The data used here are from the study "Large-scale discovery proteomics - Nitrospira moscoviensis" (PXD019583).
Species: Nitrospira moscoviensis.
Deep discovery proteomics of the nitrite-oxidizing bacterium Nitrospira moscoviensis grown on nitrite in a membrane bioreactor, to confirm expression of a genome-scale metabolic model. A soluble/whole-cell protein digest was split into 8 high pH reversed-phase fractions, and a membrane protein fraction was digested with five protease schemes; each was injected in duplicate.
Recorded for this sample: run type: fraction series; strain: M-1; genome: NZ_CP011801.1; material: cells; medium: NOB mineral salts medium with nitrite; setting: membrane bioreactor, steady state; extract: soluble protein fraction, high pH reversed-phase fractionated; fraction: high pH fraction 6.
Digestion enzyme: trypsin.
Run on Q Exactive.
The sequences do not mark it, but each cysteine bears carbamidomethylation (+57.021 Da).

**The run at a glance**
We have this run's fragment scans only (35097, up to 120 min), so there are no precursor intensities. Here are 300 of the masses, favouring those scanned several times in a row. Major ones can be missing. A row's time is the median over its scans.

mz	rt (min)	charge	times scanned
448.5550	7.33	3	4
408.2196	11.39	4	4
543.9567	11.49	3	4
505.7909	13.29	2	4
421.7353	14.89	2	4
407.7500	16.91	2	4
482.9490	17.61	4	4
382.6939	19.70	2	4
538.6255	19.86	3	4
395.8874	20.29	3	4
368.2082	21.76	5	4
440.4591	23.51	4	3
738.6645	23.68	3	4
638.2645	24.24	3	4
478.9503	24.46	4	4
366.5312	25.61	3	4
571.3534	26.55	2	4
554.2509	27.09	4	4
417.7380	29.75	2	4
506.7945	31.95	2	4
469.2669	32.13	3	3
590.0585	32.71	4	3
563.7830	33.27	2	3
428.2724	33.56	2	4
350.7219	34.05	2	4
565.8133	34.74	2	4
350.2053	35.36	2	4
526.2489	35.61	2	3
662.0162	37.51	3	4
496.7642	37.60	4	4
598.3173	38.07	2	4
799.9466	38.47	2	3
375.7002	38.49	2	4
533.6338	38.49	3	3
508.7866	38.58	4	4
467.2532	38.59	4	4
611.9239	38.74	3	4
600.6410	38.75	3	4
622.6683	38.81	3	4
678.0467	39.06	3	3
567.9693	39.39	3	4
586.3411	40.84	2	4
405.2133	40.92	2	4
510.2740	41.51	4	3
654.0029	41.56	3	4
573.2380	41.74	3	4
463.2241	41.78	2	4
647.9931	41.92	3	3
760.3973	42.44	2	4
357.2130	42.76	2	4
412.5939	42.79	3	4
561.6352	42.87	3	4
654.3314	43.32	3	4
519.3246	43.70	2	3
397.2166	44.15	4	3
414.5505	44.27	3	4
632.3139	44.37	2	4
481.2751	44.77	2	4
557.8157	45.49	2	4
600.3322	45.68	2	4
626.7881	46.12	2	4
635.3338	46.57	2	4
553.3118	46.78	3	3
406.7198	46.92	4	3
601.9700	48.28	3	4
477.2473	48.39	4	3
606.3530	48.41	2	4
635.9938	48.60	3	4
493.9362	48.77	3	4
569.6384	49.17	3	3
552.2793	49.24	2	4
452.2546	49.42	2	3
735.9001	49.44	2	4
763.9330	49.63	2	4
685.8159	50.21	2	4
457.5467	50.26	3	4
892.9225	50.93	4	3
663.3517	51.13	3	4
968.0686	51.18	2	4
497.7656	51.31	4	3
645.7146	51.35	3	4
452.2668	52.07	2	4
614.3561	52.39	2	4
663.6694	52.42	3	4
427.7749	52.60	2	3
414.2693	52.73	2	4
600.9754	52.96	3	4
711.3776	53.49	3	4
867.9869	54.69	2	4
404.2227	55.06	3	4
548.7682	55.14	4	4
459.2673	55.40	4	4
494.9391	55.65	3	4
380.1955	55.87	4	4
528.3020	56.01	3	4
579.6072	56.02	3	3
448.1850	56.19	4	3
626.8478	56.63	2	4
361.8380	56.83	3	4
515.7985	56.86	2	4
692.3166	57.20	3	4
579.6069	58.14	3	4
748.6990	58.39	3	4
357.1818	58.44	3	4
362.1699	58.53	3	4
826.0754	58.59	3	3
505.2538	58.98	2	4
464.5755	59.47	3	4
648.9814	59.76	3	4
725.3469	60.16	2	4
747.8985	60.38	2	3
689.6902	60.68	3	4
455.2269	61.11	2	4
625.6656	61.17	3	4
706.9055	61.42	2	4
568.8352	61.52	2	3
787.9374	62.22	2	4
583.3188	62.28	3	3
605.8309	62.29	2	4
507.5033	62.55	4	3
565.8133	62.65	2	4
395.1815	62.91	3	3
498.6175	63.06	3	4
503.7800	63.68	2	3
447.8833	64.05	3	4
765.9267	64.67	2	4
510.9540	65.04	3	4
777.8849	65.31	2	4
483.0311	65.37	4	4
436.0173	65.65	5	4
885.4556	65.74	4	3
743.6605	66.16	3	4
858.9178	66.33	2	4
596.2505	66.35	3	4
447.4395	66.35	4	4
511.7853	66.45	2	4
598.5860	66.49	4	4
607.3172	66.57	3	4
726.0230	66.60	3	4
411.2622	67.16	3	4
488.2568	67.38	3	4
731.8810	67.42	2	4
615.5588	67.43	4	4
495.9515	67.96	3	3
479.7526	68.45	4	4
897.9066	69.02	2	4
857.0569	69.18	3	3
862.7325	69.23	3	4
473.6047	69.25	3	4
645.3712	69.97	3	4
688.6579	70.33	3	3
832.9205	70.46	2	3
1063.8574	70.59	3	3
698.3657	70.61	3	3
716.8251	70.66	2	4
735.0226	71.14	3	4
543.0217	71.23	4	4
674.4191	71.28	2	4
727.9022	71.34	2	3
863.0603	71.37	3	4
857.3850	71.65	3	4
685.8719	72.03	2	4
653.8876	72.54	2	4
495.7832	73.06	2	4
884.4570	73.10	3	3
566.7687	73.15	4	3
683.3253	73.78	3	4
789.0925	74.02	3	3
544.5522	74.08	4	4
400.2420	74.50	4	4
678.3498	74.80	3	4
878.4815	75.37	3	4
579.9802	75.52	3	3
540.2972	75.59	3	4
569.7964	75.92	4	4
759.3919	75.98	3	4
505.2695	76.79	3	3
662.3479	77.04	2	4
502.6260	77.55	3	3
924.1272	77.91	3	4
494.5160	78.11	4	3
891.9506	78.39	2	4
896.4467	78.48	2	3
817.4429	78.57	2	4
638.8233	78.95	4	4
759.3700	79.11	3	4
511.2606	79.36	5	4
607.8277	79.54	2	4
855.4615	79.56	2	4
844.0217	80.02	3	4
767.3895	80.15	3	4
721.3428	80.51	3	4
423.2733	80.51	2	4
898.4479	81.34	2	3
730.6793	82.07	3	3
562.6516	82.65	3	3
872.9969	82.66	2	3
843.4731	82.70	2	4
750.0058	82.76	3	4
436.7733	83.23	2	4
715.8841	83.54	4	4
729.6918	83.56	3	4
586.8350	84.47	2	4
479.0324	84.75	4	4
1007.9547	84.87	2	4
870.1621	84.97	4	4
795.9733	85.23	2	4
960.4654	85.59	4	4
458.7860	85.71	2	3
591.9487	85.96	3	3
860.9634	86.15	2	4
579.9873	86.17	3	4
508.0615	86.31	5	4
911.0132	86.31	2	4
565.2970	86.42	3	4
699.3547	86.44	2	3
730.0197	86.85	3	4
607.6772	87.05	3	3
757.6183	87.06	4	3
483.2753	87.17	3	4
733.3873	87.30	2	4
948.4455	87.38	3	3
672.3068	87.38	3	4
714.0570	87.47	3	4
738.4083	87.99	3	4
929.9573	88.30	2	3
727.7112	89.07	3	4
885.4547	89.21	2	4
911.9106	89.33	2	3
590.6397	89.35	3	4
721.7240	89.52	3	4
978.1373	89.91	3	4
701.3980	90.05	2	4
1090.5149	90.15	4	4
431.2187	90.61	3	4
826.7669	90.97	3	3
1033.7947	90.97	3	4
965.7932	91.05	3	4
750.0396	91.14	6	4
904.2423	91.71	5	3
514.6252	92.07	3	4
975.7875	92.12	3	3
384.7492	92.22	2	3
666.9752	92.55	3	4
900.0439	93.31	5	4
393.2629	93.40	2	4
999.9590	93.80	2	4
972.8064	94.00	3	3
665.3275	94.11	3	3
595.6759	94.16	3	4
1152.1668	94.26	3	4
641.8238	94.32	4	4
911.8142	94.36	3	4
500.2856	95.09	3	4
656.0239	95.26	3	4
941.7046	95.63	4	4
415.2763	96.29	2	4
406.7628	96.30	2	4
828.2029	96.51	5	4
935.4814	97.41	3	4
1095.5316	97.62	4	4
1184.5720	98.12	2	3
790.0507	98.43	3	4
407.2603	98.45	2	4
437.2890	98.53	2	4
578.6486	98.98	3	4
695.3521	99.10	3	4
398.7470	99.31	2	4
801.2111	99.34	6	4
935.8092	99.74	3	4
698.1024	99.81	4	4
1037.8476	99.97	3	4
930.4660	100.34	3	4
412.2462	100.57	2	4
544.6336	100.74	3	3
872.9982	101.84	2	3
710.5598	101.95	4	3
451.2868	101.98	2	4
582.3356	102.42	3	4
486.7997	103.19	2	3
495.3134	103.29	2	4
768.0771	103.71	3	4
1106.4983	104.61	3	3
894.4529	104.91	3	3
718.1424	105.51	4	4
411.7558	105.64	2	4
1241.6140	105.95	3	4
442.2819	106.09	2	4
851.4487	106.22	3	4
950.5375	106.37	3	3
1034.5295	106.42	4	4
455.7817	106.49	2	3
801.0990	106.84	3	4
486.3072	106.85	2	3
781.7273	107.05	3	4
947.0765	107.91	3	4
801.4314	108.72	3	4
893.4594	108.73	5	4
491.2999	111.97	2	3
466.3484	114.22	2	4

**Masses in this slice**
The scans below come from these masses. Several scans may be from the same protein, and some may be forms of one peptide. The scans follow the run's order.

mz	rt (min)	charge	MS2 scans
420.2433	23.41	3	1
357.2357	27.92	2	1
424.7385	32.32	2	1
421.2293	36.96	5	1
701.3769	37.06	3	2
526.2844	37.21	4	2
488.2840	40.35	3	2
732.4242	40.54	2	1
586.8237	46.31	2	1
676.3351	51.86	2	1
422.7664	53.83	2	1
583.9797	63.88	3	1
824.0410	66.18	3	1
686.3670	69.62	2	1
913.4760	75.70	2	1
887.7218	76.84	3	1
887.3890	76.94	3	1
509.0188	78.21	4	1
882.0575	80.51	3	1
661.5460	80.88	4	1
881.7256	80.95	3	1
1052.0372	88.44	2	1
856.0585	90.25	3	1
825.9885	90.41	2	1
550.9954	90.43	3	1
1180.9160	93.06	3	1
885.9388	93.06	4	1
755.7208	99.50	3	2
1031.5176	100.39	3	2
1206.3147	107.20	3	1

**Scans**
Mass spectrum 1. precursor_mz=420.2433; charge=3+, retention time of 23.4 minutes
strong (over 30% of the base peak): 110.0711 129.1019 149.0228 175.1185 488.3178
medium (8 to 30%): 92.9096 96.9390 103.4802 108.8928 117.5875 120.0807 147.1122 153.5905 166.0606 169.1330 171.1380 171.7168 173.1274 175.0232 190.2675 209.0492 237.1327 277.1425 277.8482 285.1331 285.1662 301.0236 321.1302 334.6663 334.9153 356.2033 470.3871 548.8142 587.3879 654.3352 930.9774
Best match: RQAQSTVSLLR - near certain
Protein: ATP-dependent dethiobiotin synthetase BioD (bioD, A0A0K2GD19)
Peaks accounted for: 175.1185 y1; 488.3178 y4; 587.3879 y5; 285.1662 b2; 356.2033 b3; 277.1425 b5-H2O²⁺; 654.3352 b6-H2O

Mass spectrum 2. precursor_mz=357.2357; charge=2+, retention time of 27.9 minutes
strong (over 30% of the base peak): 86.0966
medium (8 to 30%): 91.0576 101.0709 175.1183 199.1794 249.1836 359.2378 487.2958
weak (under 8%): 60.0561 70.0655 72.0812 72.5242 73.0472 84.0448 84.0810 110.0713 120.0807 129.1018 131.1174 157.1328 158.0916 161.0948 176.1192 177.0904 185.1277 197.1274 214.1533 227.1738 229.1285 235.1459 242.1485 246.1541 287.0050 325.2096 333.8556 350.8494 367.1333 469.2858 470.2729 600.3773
Best match: LLVAAAR - toss-up; LVLAAAR - long shot
The order of two neighbouring residues is in doubt.
Peaks accounted for (best match): 175.1183 y1; 246.1541 y2; 487.2958 y5; 600.3773 y6; 227.1738 b2; 158.0916 y1-NH3; 229.1285 y2-NH3; 470.2729 y5-NH3; 199.1794 a2; 242.1485 internal-VAA; 72.0812 imm V; 86.0966 imm L/I

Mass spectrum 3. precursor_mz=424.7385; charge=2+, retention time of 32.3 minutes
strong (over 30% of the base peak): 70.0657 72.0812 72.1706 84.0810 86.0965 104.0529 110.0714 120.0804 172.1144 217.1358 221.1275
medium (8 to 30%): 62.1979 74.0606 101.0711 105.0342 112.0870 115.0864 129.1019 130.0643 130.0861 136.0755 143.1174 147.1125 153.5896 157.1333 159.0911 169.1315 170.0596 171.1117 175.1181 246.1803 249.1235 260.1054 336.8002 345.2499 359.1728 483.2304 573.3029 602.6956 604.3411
Best match: MIMQVVK - very likely
Protein: Adenylyl-sulfate kinase (cysC, A0A0K2GH14)
Peaks accounted for: 147.1125 y1; 246.1803 y2; 345.2499 y3; 604.3411 y5; 129.1019 y1-H2O; 130.0861 y1-NH3; 217.1358 a2; 359.1728 internal-MQV; 72.0812 imm V; 84.0810 imm K-NH3; 86.0965 imm L/I; 101.0711 imm Q; 104.0529 imm M

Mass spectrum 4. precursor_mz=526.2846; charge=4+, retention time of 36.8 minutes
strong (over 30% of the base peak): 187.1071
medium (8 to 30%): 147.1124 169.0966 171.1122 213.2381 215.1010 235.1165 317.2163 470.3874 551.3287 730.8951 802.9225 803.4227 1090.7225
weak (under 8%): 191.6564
Best match: DVGLIGSHGQTVHHLPHGIK - very likely
Protein: Anhydro-N-acetylmuramic acid kinase (anmK, A0A0K2G7A3)
Peaks accounted for: 147.1124 y1; 317.2163 y3; 551.3287 y5; 730.8951 y13²⁺; 802.9225 y15²⁺; 215.1010 b2; 187.1071 a2; 171.1122 internal-GL; 235.1165 internal-PH; 803.4227 y15²⁺ M+1

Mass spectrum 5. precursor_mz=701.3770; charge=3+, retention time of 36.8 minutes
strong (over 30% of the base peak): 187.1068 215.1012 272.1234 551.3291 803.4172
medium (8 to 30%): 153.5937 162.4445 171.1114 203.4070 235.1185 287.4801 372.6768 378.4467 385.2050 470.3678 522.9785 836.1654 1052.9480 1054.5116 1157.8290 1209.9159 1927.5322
Best match: DVGLIGSHGQTVHHLPHGIK - toss-up
Protein: Anhydro-N-acetylmuramic acid kinase (anmK, A0A0K2G7A3), if the peptide is right
Peaks accounted for: 551.3291 y5; 215.1012 b2; 272.1234 b3; 385.2050 b4; 187.1068 a2; 171.1114 internal-GL; 235.1185 internal-PH

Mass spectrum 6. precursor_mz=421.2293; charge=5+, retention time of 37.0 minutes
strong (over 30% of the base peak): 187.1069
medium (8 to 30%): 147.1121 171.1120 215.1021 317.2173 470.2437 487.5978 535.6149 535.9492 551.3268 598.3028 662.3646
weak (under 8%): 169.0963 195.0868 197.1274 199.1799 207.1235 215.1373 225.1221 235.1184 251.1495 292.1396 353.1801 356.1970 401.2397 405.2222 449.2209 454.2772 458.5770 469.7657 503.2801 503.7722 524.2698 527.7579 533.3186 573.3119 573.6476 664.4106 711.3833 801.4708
Same neutral mass as scan 4, in a different charge state and at about the same time. The peaks in common include that scan's b2, y1, y3 and y5.
Best match: DVGLIGSHGQTVHHLPHGIK - near certain
Protein: Anhydro-N-acetylmuramic acid kinase (anmK, A0A0K2G7A3)
Peaks accounted for: 147.1121 y1; 317.2173 y3; 454.2772 y4; 551.3268 y5; 664.4106 y6; 801.4708 y7; 401.2397 y7²⁺; 469.7657 y8²⁺; 662.3646 y12²⁺; 487.5978 y13³⁺; 535.6149 y15³⁺; 573.3119 y16³⁺; 215.1021 b2; 187.1069 a2; 171.1120 internal-GL; 195.0868 internal-HG; 207.1235 internal-PH-CO; 235.1184 internal-PH; 251.1495 internal-HL; 292.1396 internal-PHG; 405.2222 internal-LPHG; 535.9492 y15³⁺ M+1; 573.6476 y16³⁺ M+1

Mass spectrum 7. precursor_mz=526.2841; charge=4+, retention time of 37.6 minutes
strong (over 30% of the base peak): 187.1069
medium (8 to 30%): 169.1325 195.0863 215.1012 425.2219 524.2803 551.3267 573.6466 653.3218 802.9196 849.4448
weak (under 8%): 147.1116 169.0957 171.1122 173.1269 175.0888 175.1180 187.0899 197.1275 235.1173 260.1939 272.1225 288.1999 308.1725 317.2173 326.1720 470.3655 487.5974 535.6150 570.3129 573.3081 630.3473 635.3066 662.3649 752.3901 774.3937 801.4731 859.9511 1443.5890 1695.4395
The same precursor as scan 4. Shared peaks include that scan's b2, y1, y3, y5 and y15²⁺.
Best match: DVGLIGSHGQTVHHLPHGIK - near certain
Protein: Anhydro-N-acetylmuramic acid kinase (anmK, A0A0K2G7A3)
Peaks accounted for: 147.1116 y1; 260.1939 y2; 317.2173 y3; 551.3267 y5; 801.4731 y7; 662.3649 y12²⁺; 487.5974 y13³⁺; 802.9196 y15²⁺; 535.6150 y15³⁺; 573.3081 y16³⁺; 215.1012 b2; 272.1225 b3; 187.1069 a2; 171.1122 internal-GL; 195.0863 internal-HG; 235.1173 internal-PH; 308.1725 internal-HGI

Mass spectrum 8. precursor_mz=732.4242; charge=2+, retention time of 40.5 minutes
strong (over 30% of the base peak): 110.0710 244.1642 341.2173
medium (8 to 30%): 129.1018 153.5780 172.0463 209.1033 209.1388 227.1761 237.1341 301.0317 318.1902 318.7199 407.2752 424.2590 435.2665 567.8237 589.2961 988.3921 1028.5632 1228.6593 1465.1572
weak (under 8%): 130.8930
Best match: LLAHPYLSQVPPK picked at isotope +1 - likely
Protein: Anhydro-N-acetylmuramic acid kinase (anmK, A0A0K2G7A3), if the peptide is right
Peaks accounted for: 244.1642 y2; 341.2173 y3; 1028.5632 y9; 227.1761 b2; 435.2665 b4; 129.1018 y1-H2O; 407.2752 a4; 209.1033 internal-AH; 589.2961 internal-PYLSQ; 110.0710 imm H

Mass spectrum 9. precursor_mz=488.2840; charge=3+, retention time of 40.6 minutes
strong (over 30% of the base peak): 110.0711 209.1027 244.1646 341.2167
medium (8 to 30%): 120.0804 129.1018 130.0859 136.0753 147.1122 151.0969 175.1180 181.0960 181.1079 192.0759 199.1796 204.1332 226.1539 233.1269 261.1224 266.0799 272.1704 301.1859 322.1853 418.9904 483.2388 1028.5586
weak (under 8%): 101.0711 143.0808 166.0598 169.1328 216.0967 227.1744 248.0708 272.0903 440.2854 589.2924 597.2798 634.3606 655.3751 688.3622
Best match: LLAHPYLSQVPPK - near certain
Protein: Anhydro-N-acetylmuramic acid kinase (anmK, A0A0K2G7A3)
Peaks accounted for: 147.1122 y1; 244.1646 y2; 341.2167 y3; 440.2854 y4; 655.3751 y6; 227.1744 b2; 129.1018 y1-H2O; 130.0859 y1-NH3; 226.1539 y2-H2O; 199.1796 a2; 181.1079 internal-AH-CO; 209.1027 internal-AH; 216.0967 internal-SQ; 233.1269 internal-PY-CO; 261.1224 internal-PY; 322.1853 internal-LAH; 589.2924 internal-PYLSQ; 688.3622 internal-PYLSQV; 101.0711 imm Q; 110.0711 imm H; 136.0753 imm Y

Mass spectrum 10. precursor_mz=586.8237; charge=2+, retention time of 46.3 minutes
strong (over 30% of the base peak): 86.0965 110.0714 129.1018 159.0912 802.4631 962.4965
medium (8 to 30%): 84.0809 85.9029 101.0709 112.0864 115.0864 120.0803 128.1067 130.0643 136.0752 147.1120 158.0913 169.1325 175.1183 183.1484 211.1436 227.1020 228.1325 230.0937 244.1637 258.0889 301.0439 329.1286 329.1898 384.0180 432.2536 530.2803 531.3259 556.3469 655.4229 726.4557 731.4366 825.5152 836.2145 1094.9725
Best match: LPCASLVVASR - near certain
Protein: Alpha/beta hydrolase (NITMOv2_2037, A0A0K2GC79)
Peaks accounted for: 175.1183 y1; 432.2536 y4; 531.3259 y5; 731.4366 y7; 802.4631 y8; 962.4965 y9; 530.2803 y10²⁺; 211.1436 b2; 158.0913 y1-NH3; 183.1484 a2; 329.1286 internal-PCA; 86.0965 imm L/I; 112.0864 imm R-NH3

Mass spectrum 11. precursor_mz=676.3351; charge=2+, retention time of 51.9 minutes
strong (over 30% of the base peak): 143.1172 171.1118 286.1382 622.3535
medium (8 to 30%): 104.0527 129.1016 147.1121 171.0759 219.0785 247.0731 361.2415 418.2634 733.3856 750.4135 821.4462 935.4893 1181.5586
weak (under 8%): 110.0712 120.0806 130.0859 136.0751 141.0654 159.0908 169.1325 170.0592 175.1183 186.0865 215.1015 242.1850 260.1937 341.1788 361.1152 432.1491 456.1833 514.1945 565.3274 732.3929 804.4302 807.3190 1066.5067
Best match: AVDMNAQGFGTLK - near certain
Protein: Putative nitrite oxidoreductase, membrane subunit (NITMOv2_0740, A0A0K2G877)
Peaks accounted for: 147.1121 y1; 260.1937 y2; 361.2415 y3; 418.2634 y4; 565.3274 y5; 622.3535 y6; 750.4135 y7; 821.4462 y8; 935.4893 y9; 1181.5586 y11; 171.1118 b2; 286.1382 b3; 129.1016 y1-H2O; 130.0859 y1-NH3; 242.1850 y2-H2O; 732.3929 y7-H2O; 733.3856 y7-NH3; 514.1945 b5-NH3; 143.1172 a2; 186.0865 internal-NA; 215.1015 internal-VD; 219.0785 internal-DM-CO; 247.0731 internal-DM; 361.1152 internal-DMN; 432.1491 internal-DMNA; 104.0527 imm M; 120.0806 imm F

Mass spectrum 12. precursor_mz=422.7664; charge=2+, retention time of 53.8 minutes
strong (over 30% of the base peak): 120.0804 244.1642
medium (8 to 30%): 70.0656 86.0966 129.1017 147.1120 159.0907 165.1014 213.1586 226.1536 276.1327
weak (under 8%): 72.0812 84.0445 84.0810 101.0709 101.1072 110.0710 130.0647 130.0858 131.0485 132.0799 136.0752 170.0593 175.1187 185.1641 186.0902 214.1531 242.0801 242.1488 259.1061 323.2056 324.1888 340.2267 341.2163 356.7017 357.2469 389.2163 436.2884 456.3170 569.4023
Best match: FQIVIPK - near certain
Protein: Transcriptional regulator, AbrB family (NITMOv2_4304, A0A0K2GIC0)
Peaks accounted for: 147.1120 y1; 244.1642 y2; 357.2469 y3; 456.3170 y4; 569.4023 y5; 276.1327 b2; 389.2163 b3; 129.1017 y1-H2O; 130.0858 y1-NH3; 226.1536 y2-H2O; 259.1061 b2-NH3; 185.1641 internal-IV-CO; 213.1586 internal-IV; 214.1531 internal-QI-CO; 242.1488 internal-QI; 341.2163 internal-QIV; 70.0656 imm P; 72.0812 imm V; 84.0445 imm Q-NH3; 84.0810 imm K-NH3; 86.0966 imm L/I; 101.0709 imm Q; 101.1072 imm K; 120.0804 imm F

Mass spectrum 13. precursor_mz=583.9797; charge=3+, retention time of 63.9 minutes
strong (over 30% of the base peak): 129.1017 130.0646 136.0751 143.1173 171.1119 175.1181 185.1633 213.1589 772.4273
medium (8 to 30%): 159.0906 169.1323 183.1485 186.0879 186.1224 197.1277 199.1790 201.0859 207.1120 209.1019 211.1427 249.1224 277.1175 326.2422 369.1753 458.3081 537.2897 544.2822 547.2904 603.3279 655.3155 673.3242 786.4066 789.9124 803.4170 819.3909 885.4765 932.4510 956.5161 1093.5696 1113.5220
Best match: AVAESVVHAVIEGAGPSR picked at isotope +1 - very likely
Protein: Putative nitrate ABC transporter, nitrate binding protein NrtA (NITMOv2_1271, A0A0K2GA00)
Peaks accounted for: 175.1181 y1; 544.2822 y6; 673.3242 y7; 786.4066 y8; 885.4765 y9; 956.5161 y10; 1093.5696 y11; 547.2904 y11²⁺; 789.9124 y16²⁺; 171.1119 b2; 603.3279 b12²⁺; 655.3155 y7-H2O; 143.1173 a2; 185.1633 internal-VI-CO; 186.0879 internal-GAG; 201.0859 internal-AE; 209.1019 internal-HA; 213.1589 internal-VI

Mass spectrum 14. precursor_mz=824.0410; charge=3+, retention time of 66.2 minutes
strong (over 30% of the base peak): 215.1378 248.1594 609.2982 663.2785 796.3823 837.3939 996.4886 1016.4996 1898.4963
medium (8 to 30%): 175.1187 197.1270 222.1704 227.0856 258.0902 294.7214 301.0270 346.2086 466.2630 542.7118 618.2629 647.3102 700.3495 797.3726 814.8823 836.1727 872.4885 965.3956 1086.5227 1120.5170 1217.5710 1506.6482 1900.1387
Best match: EIWDRHPCCAFTVSQDFATK picked at isotope +2 - very likely
Protein: Putative nitrate ABC transporter, nitrate binding protein NrtA (NITMOv2_1271, A0A0K2GA00)
Peaks accounted for: 248.1594 y2; 466.2630 y4; 796.3823 y7; 996.4886 y9; 700.3495 b5; 837.3939 b6; 663.2785 b10²⁺; 215.1378 a2

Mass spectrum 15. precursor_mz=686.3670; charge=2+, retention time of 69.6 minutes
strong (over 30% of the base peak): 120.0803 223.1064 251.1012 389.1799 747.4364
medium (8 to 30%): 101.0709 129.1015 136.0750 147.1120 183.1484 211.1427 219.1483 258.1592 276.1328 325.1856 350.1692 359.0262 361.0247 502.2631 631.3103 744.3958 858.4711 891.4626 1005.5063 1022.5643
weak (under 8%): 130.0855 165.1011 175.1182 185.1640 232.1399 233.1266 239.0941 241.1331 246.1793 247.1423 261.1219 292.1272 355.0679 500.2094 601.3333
Best match: SYVFQPYQLVK - near certain
Protein: Peptide chain release factor 2 (prfB, A0A0K2GCL6)
Peaks accounted for: 147.1120 y1; 246.1793 y2; 747.4364 y6; 1022.5643 y8; 251.1012 b2; 350.1692 b3; 129.1015 y1-H2O; 130.0855 y1-NH3; 858.4711 y7-NH3; 223.1064 a2; 219.1483 internal-VF-CO; 233.1266 internal-PY-CO; 247.1423 internal-VF; 261.1219 internal-PY; 276.1328 internal-FQ; 292.1272 internal-YQ; 389.1799 internal-QPY; 502.2631 internal-PYQL; 601.3333 internal-PYQLV; 101.0709 imm Q; 120.0803 imm F; 136.0750 imm Y
Probable co-eluting peptide: ASPLNFIGNVEGR (2+, m/z 687.36): 175.1182 y1; 232.1399 y2; 631.3103 y6; 744.3958 y7; 891.4626 y8; 1005.5063 y9

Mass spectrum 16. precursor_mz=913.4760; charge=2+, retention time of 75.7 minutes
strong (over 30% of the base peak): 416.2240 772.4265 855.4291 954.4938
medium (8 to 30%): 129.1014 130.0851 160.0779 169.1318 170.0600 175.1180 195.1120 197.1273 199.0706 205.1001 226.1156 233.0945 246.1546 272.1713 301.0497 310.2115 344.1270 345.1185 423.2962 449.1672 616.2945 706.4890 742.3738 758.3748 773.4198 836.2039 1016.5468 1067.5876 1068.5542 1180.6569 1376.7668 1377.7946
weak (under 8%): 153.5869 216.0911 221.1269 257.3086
Best match: MTESPVLIVPGIGDSGPR picked at isotope +1 - near certain
Protein: Alpha/beta hydrolase (NITMOv2_2037, A0A0K2GC79)
Peaks accounted for: 175.1180 y1; 272.1713 y2; 416.2240 y4; 855.4291 y9; 954.4938 y10; 1180.6569 y12; 1376.7668 y14; 233.0945 b2; 449.1672 b4; 758.3748 b7; 1067.5876 b10; 344.1270 b3-H2O; 205.1001 a2; 169.1318 internal-PV-CO; 197.1273 internal-PV; 310.2115 internal-PVL; 423.2962 internal-PVLI

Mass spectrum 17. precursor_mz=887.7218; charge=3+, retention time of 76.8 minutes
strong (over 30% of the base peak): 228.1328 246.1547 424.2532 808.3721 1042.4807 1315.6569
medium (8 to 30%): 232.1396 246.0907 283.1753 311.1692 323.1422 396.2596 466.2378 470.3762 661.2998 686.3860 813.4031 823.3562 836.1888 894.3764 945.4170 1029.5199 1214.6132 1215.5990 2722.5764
Best match: MTSDLHELEAQM[Oxidation]SQPHFWNDAR picked at isotope +2 - long shot; M[Oxidation]TSDLHELEAQMSQPHFWNDAR picked at isotope +2 - long shot
Localization is not certain.
Protein: Peptide chain release factor 2 (prfB, A0A0K2GCL6), if the peptide is right
Peaks accounted for (best match): 246.1547 y2; 661.2998 y5; 808.3721 y6; 945.4170 y7; 1042.4807 y8

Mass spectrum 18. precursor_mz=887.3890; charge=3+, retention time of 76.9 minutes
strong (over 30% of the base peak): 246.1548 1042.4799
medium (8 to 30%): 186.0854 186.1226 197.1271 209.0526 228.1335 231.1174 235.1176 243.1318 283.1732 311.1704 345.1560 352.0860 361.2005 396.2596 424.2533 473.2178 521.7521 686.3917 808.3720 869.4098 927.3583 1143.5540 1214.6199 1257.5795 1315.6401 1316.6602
Best match: M[Oxidation]TSDLHELEAQMSQPHFWNDAR picked at isotope +1 - long shot; MTSDLHELEAQM[Oxidation]SQPHFWNDAR picked at isotope +1 - long shot
Localization is not certain.
Protein: Peptide chain release factor 2 (prfB, A0A0K2GCL6), if the peptide is right
Peaks accounted for (best match): 246.1548 y2; 808.3720 y6; 473.2178 y7²⁺; 1042.4799 y8; 521.7521 y8²⁺; 1257.5795 y10

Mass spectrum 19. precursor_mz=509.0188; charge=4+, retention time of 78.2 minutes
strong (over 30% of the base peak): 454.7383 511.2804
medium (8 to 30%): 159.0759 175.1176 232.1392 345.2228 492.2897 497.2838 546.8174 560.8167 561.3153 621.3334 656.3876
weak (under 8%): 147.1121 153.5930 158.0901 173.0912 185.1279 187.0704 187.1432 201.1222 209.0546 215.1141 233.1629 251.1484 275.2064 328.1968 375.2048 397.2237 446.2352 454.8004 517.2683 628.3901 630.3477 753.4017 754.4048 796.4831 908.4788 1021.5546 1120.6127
Best match: AFRPAIHDLVYEEFLGR - near certain
Protein: Putative Esterase, beta-lactamase family (NITMOv2_0634, A0A0K2G814)
Peaks accounted for: 175.1176 y1; 232.1392 y2; 345.2228 y3; 492.2897 y4; 621.3334 y5; 656.3876 b6; 397.2237 b7²⁺; 908.4788 b8; 454.7383 b8²⁺; 1021.5546 b9; 511.2804 b9²⁺; 1120.6127 b10; 560.8167 b10²⁺; 158.0901 y1-NH3; 215.1141 y2-NH3; 328.1968 y3-NH3; 628.3901 a6; 185.1279 internal-AI; 251.1484 internal-IH; 561.3153 b10²⁺ M+1

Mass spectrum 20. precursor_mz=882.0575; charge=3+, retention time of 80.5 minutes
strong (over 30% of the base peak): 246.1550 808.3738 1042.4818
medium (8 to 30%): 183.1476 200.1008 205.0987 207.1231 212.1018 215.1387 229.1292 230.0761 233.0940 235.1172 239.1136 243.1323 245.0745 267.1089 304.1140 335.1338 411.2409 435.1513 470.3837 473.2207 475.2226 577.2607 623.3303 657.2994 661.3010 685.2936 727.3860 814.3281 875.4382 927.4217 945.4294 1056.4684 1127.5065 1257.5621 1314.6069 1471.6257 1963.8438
Best match: MTSDLHELEAQMSQPHFWNDAR picked at isotope +1 - near certain
Protein: Peptide chain release factor 2 (prfB, A0A0K2GCL6)
Peaks accounted for: 246.1550 y2; 475.2226 y4; 661.3010 y5; 808.3738 y6; 945.4294 y7; 473.2207 y7²⁺; 1042.4818 y8; 1257.5621 y10; 233.0940 b2; 435.1513 b4; 685.2936 b6; 814.3281 b7; 927.4217 b8; 1056.4684 b9; 1127.5065 b10; 229.1292 y2-NH3; 577.2607 y9-NH3²⁺; 205.0987 a2; 657.2994 a6; 200.1008 internal-AQ; 207.1231 internal-PH-CO; 215.1387 internal-EL-CO; 230.0761 internal-ND; 235.1172 internal-PH; 239.1136 internal-HE-CO; 243.1323 internal-EL; 267.1089 internal-HE; 304.1140 internal-TSD

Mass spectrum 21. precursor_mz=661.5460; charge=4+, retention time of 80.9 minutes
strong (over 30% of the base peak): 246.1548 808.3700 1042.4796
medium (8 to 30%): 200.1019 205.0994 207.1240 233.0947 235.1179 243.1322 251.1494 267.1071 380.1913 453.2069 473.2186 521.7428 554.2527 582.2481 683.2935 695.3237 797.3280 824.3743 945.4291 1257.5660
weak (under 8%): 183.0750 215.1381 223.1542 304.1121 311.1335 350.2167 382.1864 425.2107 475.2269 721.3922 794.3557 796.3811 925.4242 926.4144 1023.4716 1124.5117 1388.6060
Best match: MTSDLHELEAQMSQPHFWNDAR - very likely
Protein: Peptide chain release factor 2 (prfB, A0A0K2GCL6)
Peaks accounted for: 246.1548 y2; 475.2269 y4; 808.3700 y6; 945.4291 y7; 473.2186 y7²⁺; 1042.4796 y8; 521.7428 y8²⁺; 1257.5660 y10; 1388.6060 y11; 794.3557 y13²⁺; 233.0947 b2; 205.0994 a2; 200.1019 internal-AQ; 207.1240 internal-PH-CO; 215.1381 internal-EL-CO; 223.1542 internal-LH-CO; 235.1179 internal-PH; 243.1322 internal-EL; 251.1494 internal-LH; 267.1071 internal-HE; 304.1121 internal-TSD; 380.1913 internal-LHE; 382.1864 internal-PHF; 453.2069 internal-SDLH; 797.3280 internal-PHFWND

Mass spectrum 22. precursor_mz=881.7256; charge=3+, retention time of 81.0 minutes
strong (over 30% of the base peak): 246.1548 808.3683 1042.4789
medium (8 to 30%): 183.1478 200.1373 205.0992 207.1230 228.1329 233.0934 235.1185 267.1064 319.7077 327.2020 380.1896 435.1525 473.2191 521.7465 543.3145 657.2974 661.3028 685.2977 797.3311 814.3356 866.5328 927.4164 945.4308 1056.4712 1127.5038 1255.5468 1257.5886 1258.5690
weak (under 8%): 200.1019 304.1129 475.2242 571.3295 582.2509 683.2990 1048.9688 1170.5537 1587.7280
Same neutral mass as scan 21, in a different charge state and at about the same time. Recurring here: that scan's y2, y4, y6, y7, y7²⁺, y8, y8²⁺ and y10.
Best match: MTSDLHELEAQMSQPHFWNDAR - near certain
Protein: Peptide chain release factor 2 (prfB, A0A0K2GCL6)
Peaks accounted for: 246.1548 y2; 475.2242 y4; 661.3028 y5; 808.3683 y6; 945.4308 y7; 473.2191 y7²⁺; 1042.4789 y8; 521.7465 y8²⁺; 1170.5537 y9; 1257.5886 y10; 1587.7280 y13; 233.0934 b2; 435.1525 b4; 685.2977 b6; 814.3356 b7; 927.4164 b8; 1056.4712 b9; 1127.5038 b10; 1255.5468 b11; 205.0992 a2; 657.2974 a6; 200.1019 internal-AQ; 207.1230 internal-PH-CO; 235.1185 internal-PH; 267.1064 internal-HE; 304.1129 internal-TSD; 380.1896 internal-LHE; 797.3311 internal-PHFWND

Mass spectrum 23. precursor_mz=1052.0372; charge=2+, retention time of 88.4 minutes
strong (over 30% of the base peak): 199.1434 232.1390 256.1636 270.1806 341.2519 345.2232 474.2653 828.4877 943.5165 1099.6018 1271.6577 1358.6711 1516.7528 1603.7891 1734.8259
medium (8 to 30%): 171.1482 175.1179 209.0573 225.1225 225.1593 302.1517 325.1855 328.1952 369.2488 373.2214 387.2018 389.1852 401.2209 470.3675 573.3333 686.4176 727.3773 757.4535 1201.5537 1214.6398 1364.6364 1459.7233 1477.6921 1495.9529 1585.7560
Best match: VVGLMSGTSGDGVDAALVEIGR - near certain
Protein: Anhydro-N-acetylmuramic acid kinase (anmK, A0A0K2G7A3)
Peaks accounted for: 175.1179 y1; 232.1390 y2; 345.2232 y3; 474.2653 y4; 573.3333 y5; 686.4176 y6; 757.4535 y7; 828.4877 y8; 943.5165 y9; 1099.6018 y11; 1214.6398 y12; 1271.6577 y13; 1358.6711 y14; 1459.7233 y15; 1516.7528 y16; 1603.7891 y17; 1734.8259 y18; 199.1434 b2; 256.1636 b3; 369.2488 b4; 328.1952 y3-NH3; 1585.7560 y17-H2O; 727.3773 b8-H2O; 171.1482 a2; 341.2519 a4; 270.1806 internal-VGL; 302.1517 internal-GLM; 389.1852 internal-GLMS; 401.2209 internal-VGLM

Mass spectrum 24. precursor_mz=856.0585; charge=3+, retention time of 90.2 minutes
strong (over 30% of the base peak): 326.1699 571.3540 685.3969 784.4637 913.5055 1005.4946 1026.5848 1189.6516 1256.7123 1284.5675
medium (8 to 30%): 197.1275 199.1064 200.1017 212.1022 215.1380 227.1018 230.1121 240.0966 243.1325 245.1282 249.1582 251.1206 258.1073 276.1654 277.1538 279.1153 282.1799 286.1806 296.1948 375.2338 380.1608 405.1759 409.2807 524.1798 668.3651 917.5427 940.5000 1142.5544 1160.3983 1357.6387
Best match: no confident match

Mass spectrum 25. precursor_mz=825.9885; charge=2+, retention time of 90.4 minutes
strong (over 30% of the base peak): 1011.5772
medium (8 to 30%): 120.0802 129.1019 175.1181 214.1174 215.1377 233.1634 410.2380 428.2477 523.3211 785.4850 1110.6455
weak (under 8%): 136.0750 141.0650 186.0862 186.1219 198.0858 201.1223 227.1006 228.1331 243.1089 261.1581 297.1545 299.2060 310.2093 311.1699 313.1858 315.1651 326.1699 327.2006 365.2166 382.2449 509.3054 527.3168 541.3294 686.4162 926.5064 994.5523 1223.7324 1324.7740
Best match: GGVITLVPEVPLTSLR - near certain
Protein: Transcriptional regulator, AbrB family (NITMOv2_4304, A0A0K2GIC0)
Peaks accounted for: 175.1181 y1; 686.4162 y6; 785.4850 y7; 1011.5772 y9; 1110.6455 y10; 1223.7324 y11; 1324.7740 y12; 214.1174 b3; 327.2006 b4; 428.2477 b5; 541.3294 b6; 994.5523 y9-NH3; 410.2380 b5-H2O; 523.3211 b6-H2O; 186.1219 a3; 299.2060 a4; 201.1223 internal-SL; 215.1377 internal-IT; 227.1006 internal-PE; 310.2093 internal-LVP; 326.1699 internal-VPE

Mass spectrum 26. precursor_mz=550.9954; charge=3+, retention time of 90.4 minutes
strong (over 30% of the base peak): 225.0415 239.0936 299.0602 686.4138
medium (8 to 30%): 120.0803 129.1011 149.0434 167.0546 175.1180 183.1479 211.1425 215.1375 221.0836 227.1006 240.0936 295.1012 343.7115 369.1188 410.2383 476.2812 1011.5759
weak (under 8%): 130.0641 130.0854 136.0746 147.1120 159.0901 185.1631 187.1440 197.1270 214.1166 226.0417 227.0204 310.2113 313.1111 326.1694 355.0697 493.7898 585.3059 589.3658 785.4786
Same neutral mass as scan 25, at another charge and at about the same time. The peaks in common include that scan's b3, y1, y6, y7 and y9.
Best match: GGVITLVPEVPLTSLR - very likely
Protein: Transcriptional regulator, AbrB family (NITMOv2_4304, A0A0K2GIC0)
Peaks accounted for: 175.1180 y1; 476.2812 y4; 589.3658 y5; 686.4138 y6; 343.7115 y6²⁺; 785.4786 y7; 1011.5759 y9; 214.1166 b3; 410.2383 b5-H2O

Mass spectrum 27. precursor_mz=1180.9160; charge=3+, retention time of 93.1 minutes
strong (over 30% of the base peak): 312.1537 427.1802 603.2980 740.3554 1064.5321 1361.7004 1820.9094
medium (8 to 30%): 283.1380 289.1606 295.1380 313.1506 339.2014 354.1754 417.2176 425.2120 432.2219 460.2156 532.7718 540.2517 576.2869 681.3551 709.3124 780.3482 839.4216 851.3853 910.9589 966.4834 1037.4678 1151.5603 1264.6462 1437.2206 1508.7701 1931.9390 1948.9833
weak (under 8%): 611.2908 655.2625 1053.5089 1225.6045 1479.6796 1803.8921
Best match: GALPVDDPNAAAWSQVQPSQFPLSPQVHWQNR - very likely
Protein: Putative nitrite oxidoreductase, membrane subunit (NITMOv2_0740, A0A0K2G877)
Peaks accounted for: 289.1606 y2; 417.2176 y3; 603.2980 y4; 740.3554 y5; 839.4216 y6; 1064.5321 y8; 532.7718 y8²⁺; 1151.5603 y9; 576.2869 y9²⁺; 1264.6462 y10; 1361.7004 y11; 681.3551 y11²⁺; 1508.7701 y12; 1820.9094 y15; 910.9589 y15²⁺; 1948.9833 y16; 1437.2206 y25²⁺; 339.2014 b4; 1803.8921 y15-NH3; 1931.9390 y16-NH3; 966.4834 y16-NH3²⁺; 283.1380 internal-PNA; 295.1380 internal-QPS-H2O; 312.1537 internal-PVD; 313.1506 internal-QPS; 354.1754 internal-PNAA; 425.2120 internal-PNAAA; 427.1802 internal-PVDD; 460.2156 internal-PSQF; 611.2908 internal-PNAAAW

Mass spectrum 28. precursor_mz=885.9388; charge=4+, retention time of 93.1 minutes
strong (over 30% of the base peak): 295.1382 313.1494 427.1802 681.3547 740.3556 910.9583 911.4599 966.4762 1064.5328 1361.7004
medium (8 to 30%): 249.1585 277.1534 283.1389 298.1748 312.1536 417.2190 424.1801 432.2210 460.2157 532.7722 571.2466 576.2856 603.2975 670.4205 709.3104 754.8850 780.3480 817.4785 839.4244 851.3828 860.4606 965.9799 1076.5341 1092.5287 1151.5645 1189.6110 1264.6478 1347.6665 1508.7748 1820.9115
Same neutral mass as scan 27, at another charge and at about the same time. The peaks in common include scan 27's y9, y9²⁺, y10, y11, y11²⁺, y12, y15 and y15²⁺.
Best match: GALPVDDPNAAAWSQVQPSQFPLSPQVHWQNR - very likely
Protein: Putative nitrite oxidoreductase, membrane subunit (NITMOv2_0740, A0A0K2G877)
Peaks accounted for: 417.2190 y3; 603.2975 y4; 740.3556 y5; 839.4244 y6; 1064.5328 y8; 532.7722 y8²⁺; 1151.5645 y9; 576.2856 y9²⁺; 1264.6478 y10; 1361.7004 y11; 681.3547 y11²⁺; 1508.7748 y12; 754.8850 y12²⁺; 1820.9115 y15; 910.9583 y15²⁺; 1092.5287 b12; 965.9799 y16-H2O²⁺; 966.4762 y16-NH3²⁺; 283.1389 internal-PNA; 295.1382 internal-QPS-H2O; 298.1748 internal-PLS; 312.1536 internal-PVD; 313.1494 internal-QPS; 427.1802 internal-PVDD; 460.2157 internal-PSQF; 911.4599 y15²⁺ M+1

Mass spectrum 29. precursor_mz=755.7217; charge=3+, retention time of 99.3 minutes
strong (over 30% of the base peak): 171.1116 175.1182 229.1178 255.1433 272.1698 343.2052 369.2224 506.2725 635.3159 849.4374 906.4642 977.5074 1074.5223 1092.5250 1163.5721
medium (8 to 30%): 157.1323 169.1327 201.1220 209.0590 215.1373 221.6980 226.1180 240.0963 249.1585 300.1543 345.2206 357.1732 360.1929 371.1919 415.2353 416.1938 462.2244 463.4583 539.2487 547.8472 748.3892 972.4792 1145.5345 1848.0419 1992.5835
Best match: no reliable match

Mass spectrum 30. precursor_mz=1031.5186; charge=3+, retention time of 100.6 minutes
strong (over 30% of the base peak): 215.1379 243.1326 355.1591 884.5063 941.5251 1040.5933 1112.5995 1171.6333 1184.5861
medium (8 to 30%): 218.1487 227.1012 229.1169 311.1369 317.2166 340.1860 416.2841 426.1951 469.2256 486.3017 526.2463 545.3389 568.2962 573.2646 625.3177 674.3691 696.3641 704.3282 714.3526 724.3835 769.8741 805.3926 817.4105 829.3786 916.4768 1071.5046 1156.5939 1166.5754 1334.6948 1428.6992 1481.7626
Best match: none found

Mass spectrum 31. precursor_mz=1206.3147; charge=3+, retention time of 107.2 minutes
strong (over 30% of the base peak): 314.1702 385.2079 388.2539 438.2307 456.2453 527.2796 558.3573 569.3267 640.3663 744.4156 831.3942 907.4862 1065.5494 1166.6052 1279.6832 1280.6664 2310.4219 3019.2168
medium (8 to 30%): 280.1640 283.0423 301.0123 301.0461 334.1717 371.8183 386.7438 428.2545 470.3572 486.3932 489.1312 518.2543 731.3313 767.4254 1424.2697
Best match: EIAAAIAPTNYLNQPVTVLEQVLTGTYADGLGAIK picked at isotope +2 - very likely
Protein: Putative nitrate ABC transporter, nitrate binding protein NrtA (NITMOv2_1271, A0A0K2GA00)
Peaks accounted for: 388.2539 y4; 558.3573 y6; 744.4156 y8; 907.4862 y9; 1065.5494 y11; 1166.6052 y12; 1279.6832 y13; 314.1702 b3; 385.2079 b4; 456.2453 b5; 569.3267 b6; 640.3663 b7; 438.2307 b5-H2O

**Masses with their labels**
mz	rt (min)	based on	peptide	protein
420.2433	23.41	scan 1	RQAQSTVSLLR	bioD
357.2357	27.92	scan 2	LLVAAAR (only a guess)	-
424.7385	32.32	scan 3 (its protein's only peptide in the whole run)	MIMQVVK	cysC (rests on one peptide)
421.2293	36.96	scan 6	DVGLIGSHGQTVHHLPHGIK	anmK
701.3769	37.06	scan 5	DVGLIGSHGQTVHHLPHGIK (uncertain)	anmK, if the peptide is right
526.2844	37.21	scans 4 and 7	DVGLIGSHGQTVHHLPHGIK	anmK
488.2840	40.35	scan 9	LLAHPYLSQVPPK	anmK
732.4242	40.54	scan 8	LLAHPYLSQVPPK picked at isotope +1 (uncertain)	anmK, if the peptide is right
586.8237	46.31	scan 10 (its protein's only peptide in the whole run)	LPCASLVVASR	Alpha/beta hydrolase (A0A0K2GC79) (rests on one peptide)
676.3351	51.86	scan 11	AVDMNAQGFGTLK	Putative nitrite oxidoreductase, membrane subunit (A0A0K2G877)
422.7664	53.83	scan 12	FQIVIPK	Transcriptional regulator, AbrB family (A0A0K2GIC0)
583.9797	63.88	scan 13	AVAESVVHAVIEGAGPSR picked at isotope +1	Putative nitrate ABC transporter, nitrate binding protein NrtA (A0A0K2GA00)
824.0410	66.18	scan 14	EIWDRHPCCAFTVSQDFATK picked at isotope +2	Putative nitrate ABC transporter, nitrate binding protein NrtA (A0A0K2GA00)
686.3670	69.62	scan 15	SYVFQPYQLVK	prfB
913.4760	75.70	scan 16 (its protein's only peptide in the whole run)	MTESPVLIVPGIGDSGPR picked at isotope +1	Alpha/beta hydrolase (A0A0K2GC79) (rests on one peptide)
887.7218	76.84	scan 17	MTSDLHELEAQM[Oxidation]SQPHFWNDAR picked at isotope +2 (only a guess)	prfB, if the peptide is right
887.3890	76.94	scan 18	M[Oxidation]TSDLHELEAQMSQPHFWNDAR picked at isotope +1 (only a guess)	prfB, if the peptide is right
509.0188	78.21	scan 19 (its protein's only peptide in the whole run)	AFRPAIHDLVYEEFLGR	Putative Esterase, beta-lactamase family (A0A0K2G814) (rests on one peptide)
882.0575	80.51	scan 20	MTSDLHELEAQMSQPHFWNDAR picked at isotope +1	prfB
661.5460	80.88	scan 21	MTSDLHELEAQMSQPHFWNDAR	prfB
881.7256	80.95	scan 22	MTSDLHELEAQMSQPHFWNDAR	prfB
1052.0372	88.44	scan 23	VVGLMSGTSGDGVDAALVEIGR	anmK
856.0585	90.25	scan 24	unlabelled	-
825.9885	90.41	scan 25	GGVITLVPEVPLTSLR	Transcriptional regulator, AbrB family (A0A0K2GIC0)
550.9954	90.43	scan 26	GGVITLVPEVPLTSLR	Transcriptional regulator, AbrB family (A0A0K2GIC0)
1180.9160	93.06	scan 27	GALPVDDPNAAAWSQVQPSQFPLSPQVHWQNR	Putative nitrite oxidoreductase, membrane subunit (A0A0K2G877)
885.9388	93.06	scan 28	GALPVDDPNAAAWSQVQPSQFPLSPQVHWQNR	Putative nitrite oxidoreductase, membrane subunit (A0A0K2G877)
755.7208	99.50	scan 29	unlabelled	-
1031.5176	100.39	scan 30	unlabelled	-
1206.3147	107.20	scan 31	EIAAAIAPTNYLNQPVTVLEQVLTGTYADGLGAIK picked at isotope +2	Putative nitrate ABC transporter, nitrate binding protein NrtA (A0A0K2GA00)

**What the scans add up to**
- Scans 4, 6, 7, 9 and 23: 3 peptides of Anhydro-N-acetylmuramic acid kinase (anmK, A0A0K2G7A3). These scans cover residues 3-24, 89-108 and 238-250 of its 398 residues. Scans 5 and 8 may belong here too.
- Scans 10 and 16: 2 peptides of Alpha/beta hydrolase (NITMOv2_2037, A0A0K2GC79). These scans cover residues 1-18 and 116-126 of its 184 residues.
- Scans 11, 27 and 28: 2 peptides of Putative nitrite oxidoreductase, membrane subunit (NITMOv2_0740, A0A0K2G877). These scans cover residues 47-78 and 154-166 of its 279 residues.
- Scans 12, 25 and 26: 2 peptides of Transcriptional regulator, AbrB family (NITMOv2_4304, A0A0K2GIC0). These scans cover residues 10-16 and 36-51 of its 69 residues.
- Scans 13, 14 and 31: 3 peptides of Putative nitrate ABC transporter, nitrate binding protein NrtA (NITMOv2_1271, A0A0K2GA00). These scans cover residues 47-64, 285-304 and 331-365 of its 458 residues.
- Scans 15, 20, 21 and 22: 2 peptides of Peptide chain release factor 2 (prfB, A0A0K2GCL6). These scans cover residues 26-47 and 321-331 of its 381 residues. Scans 17 and 18 may belong here too.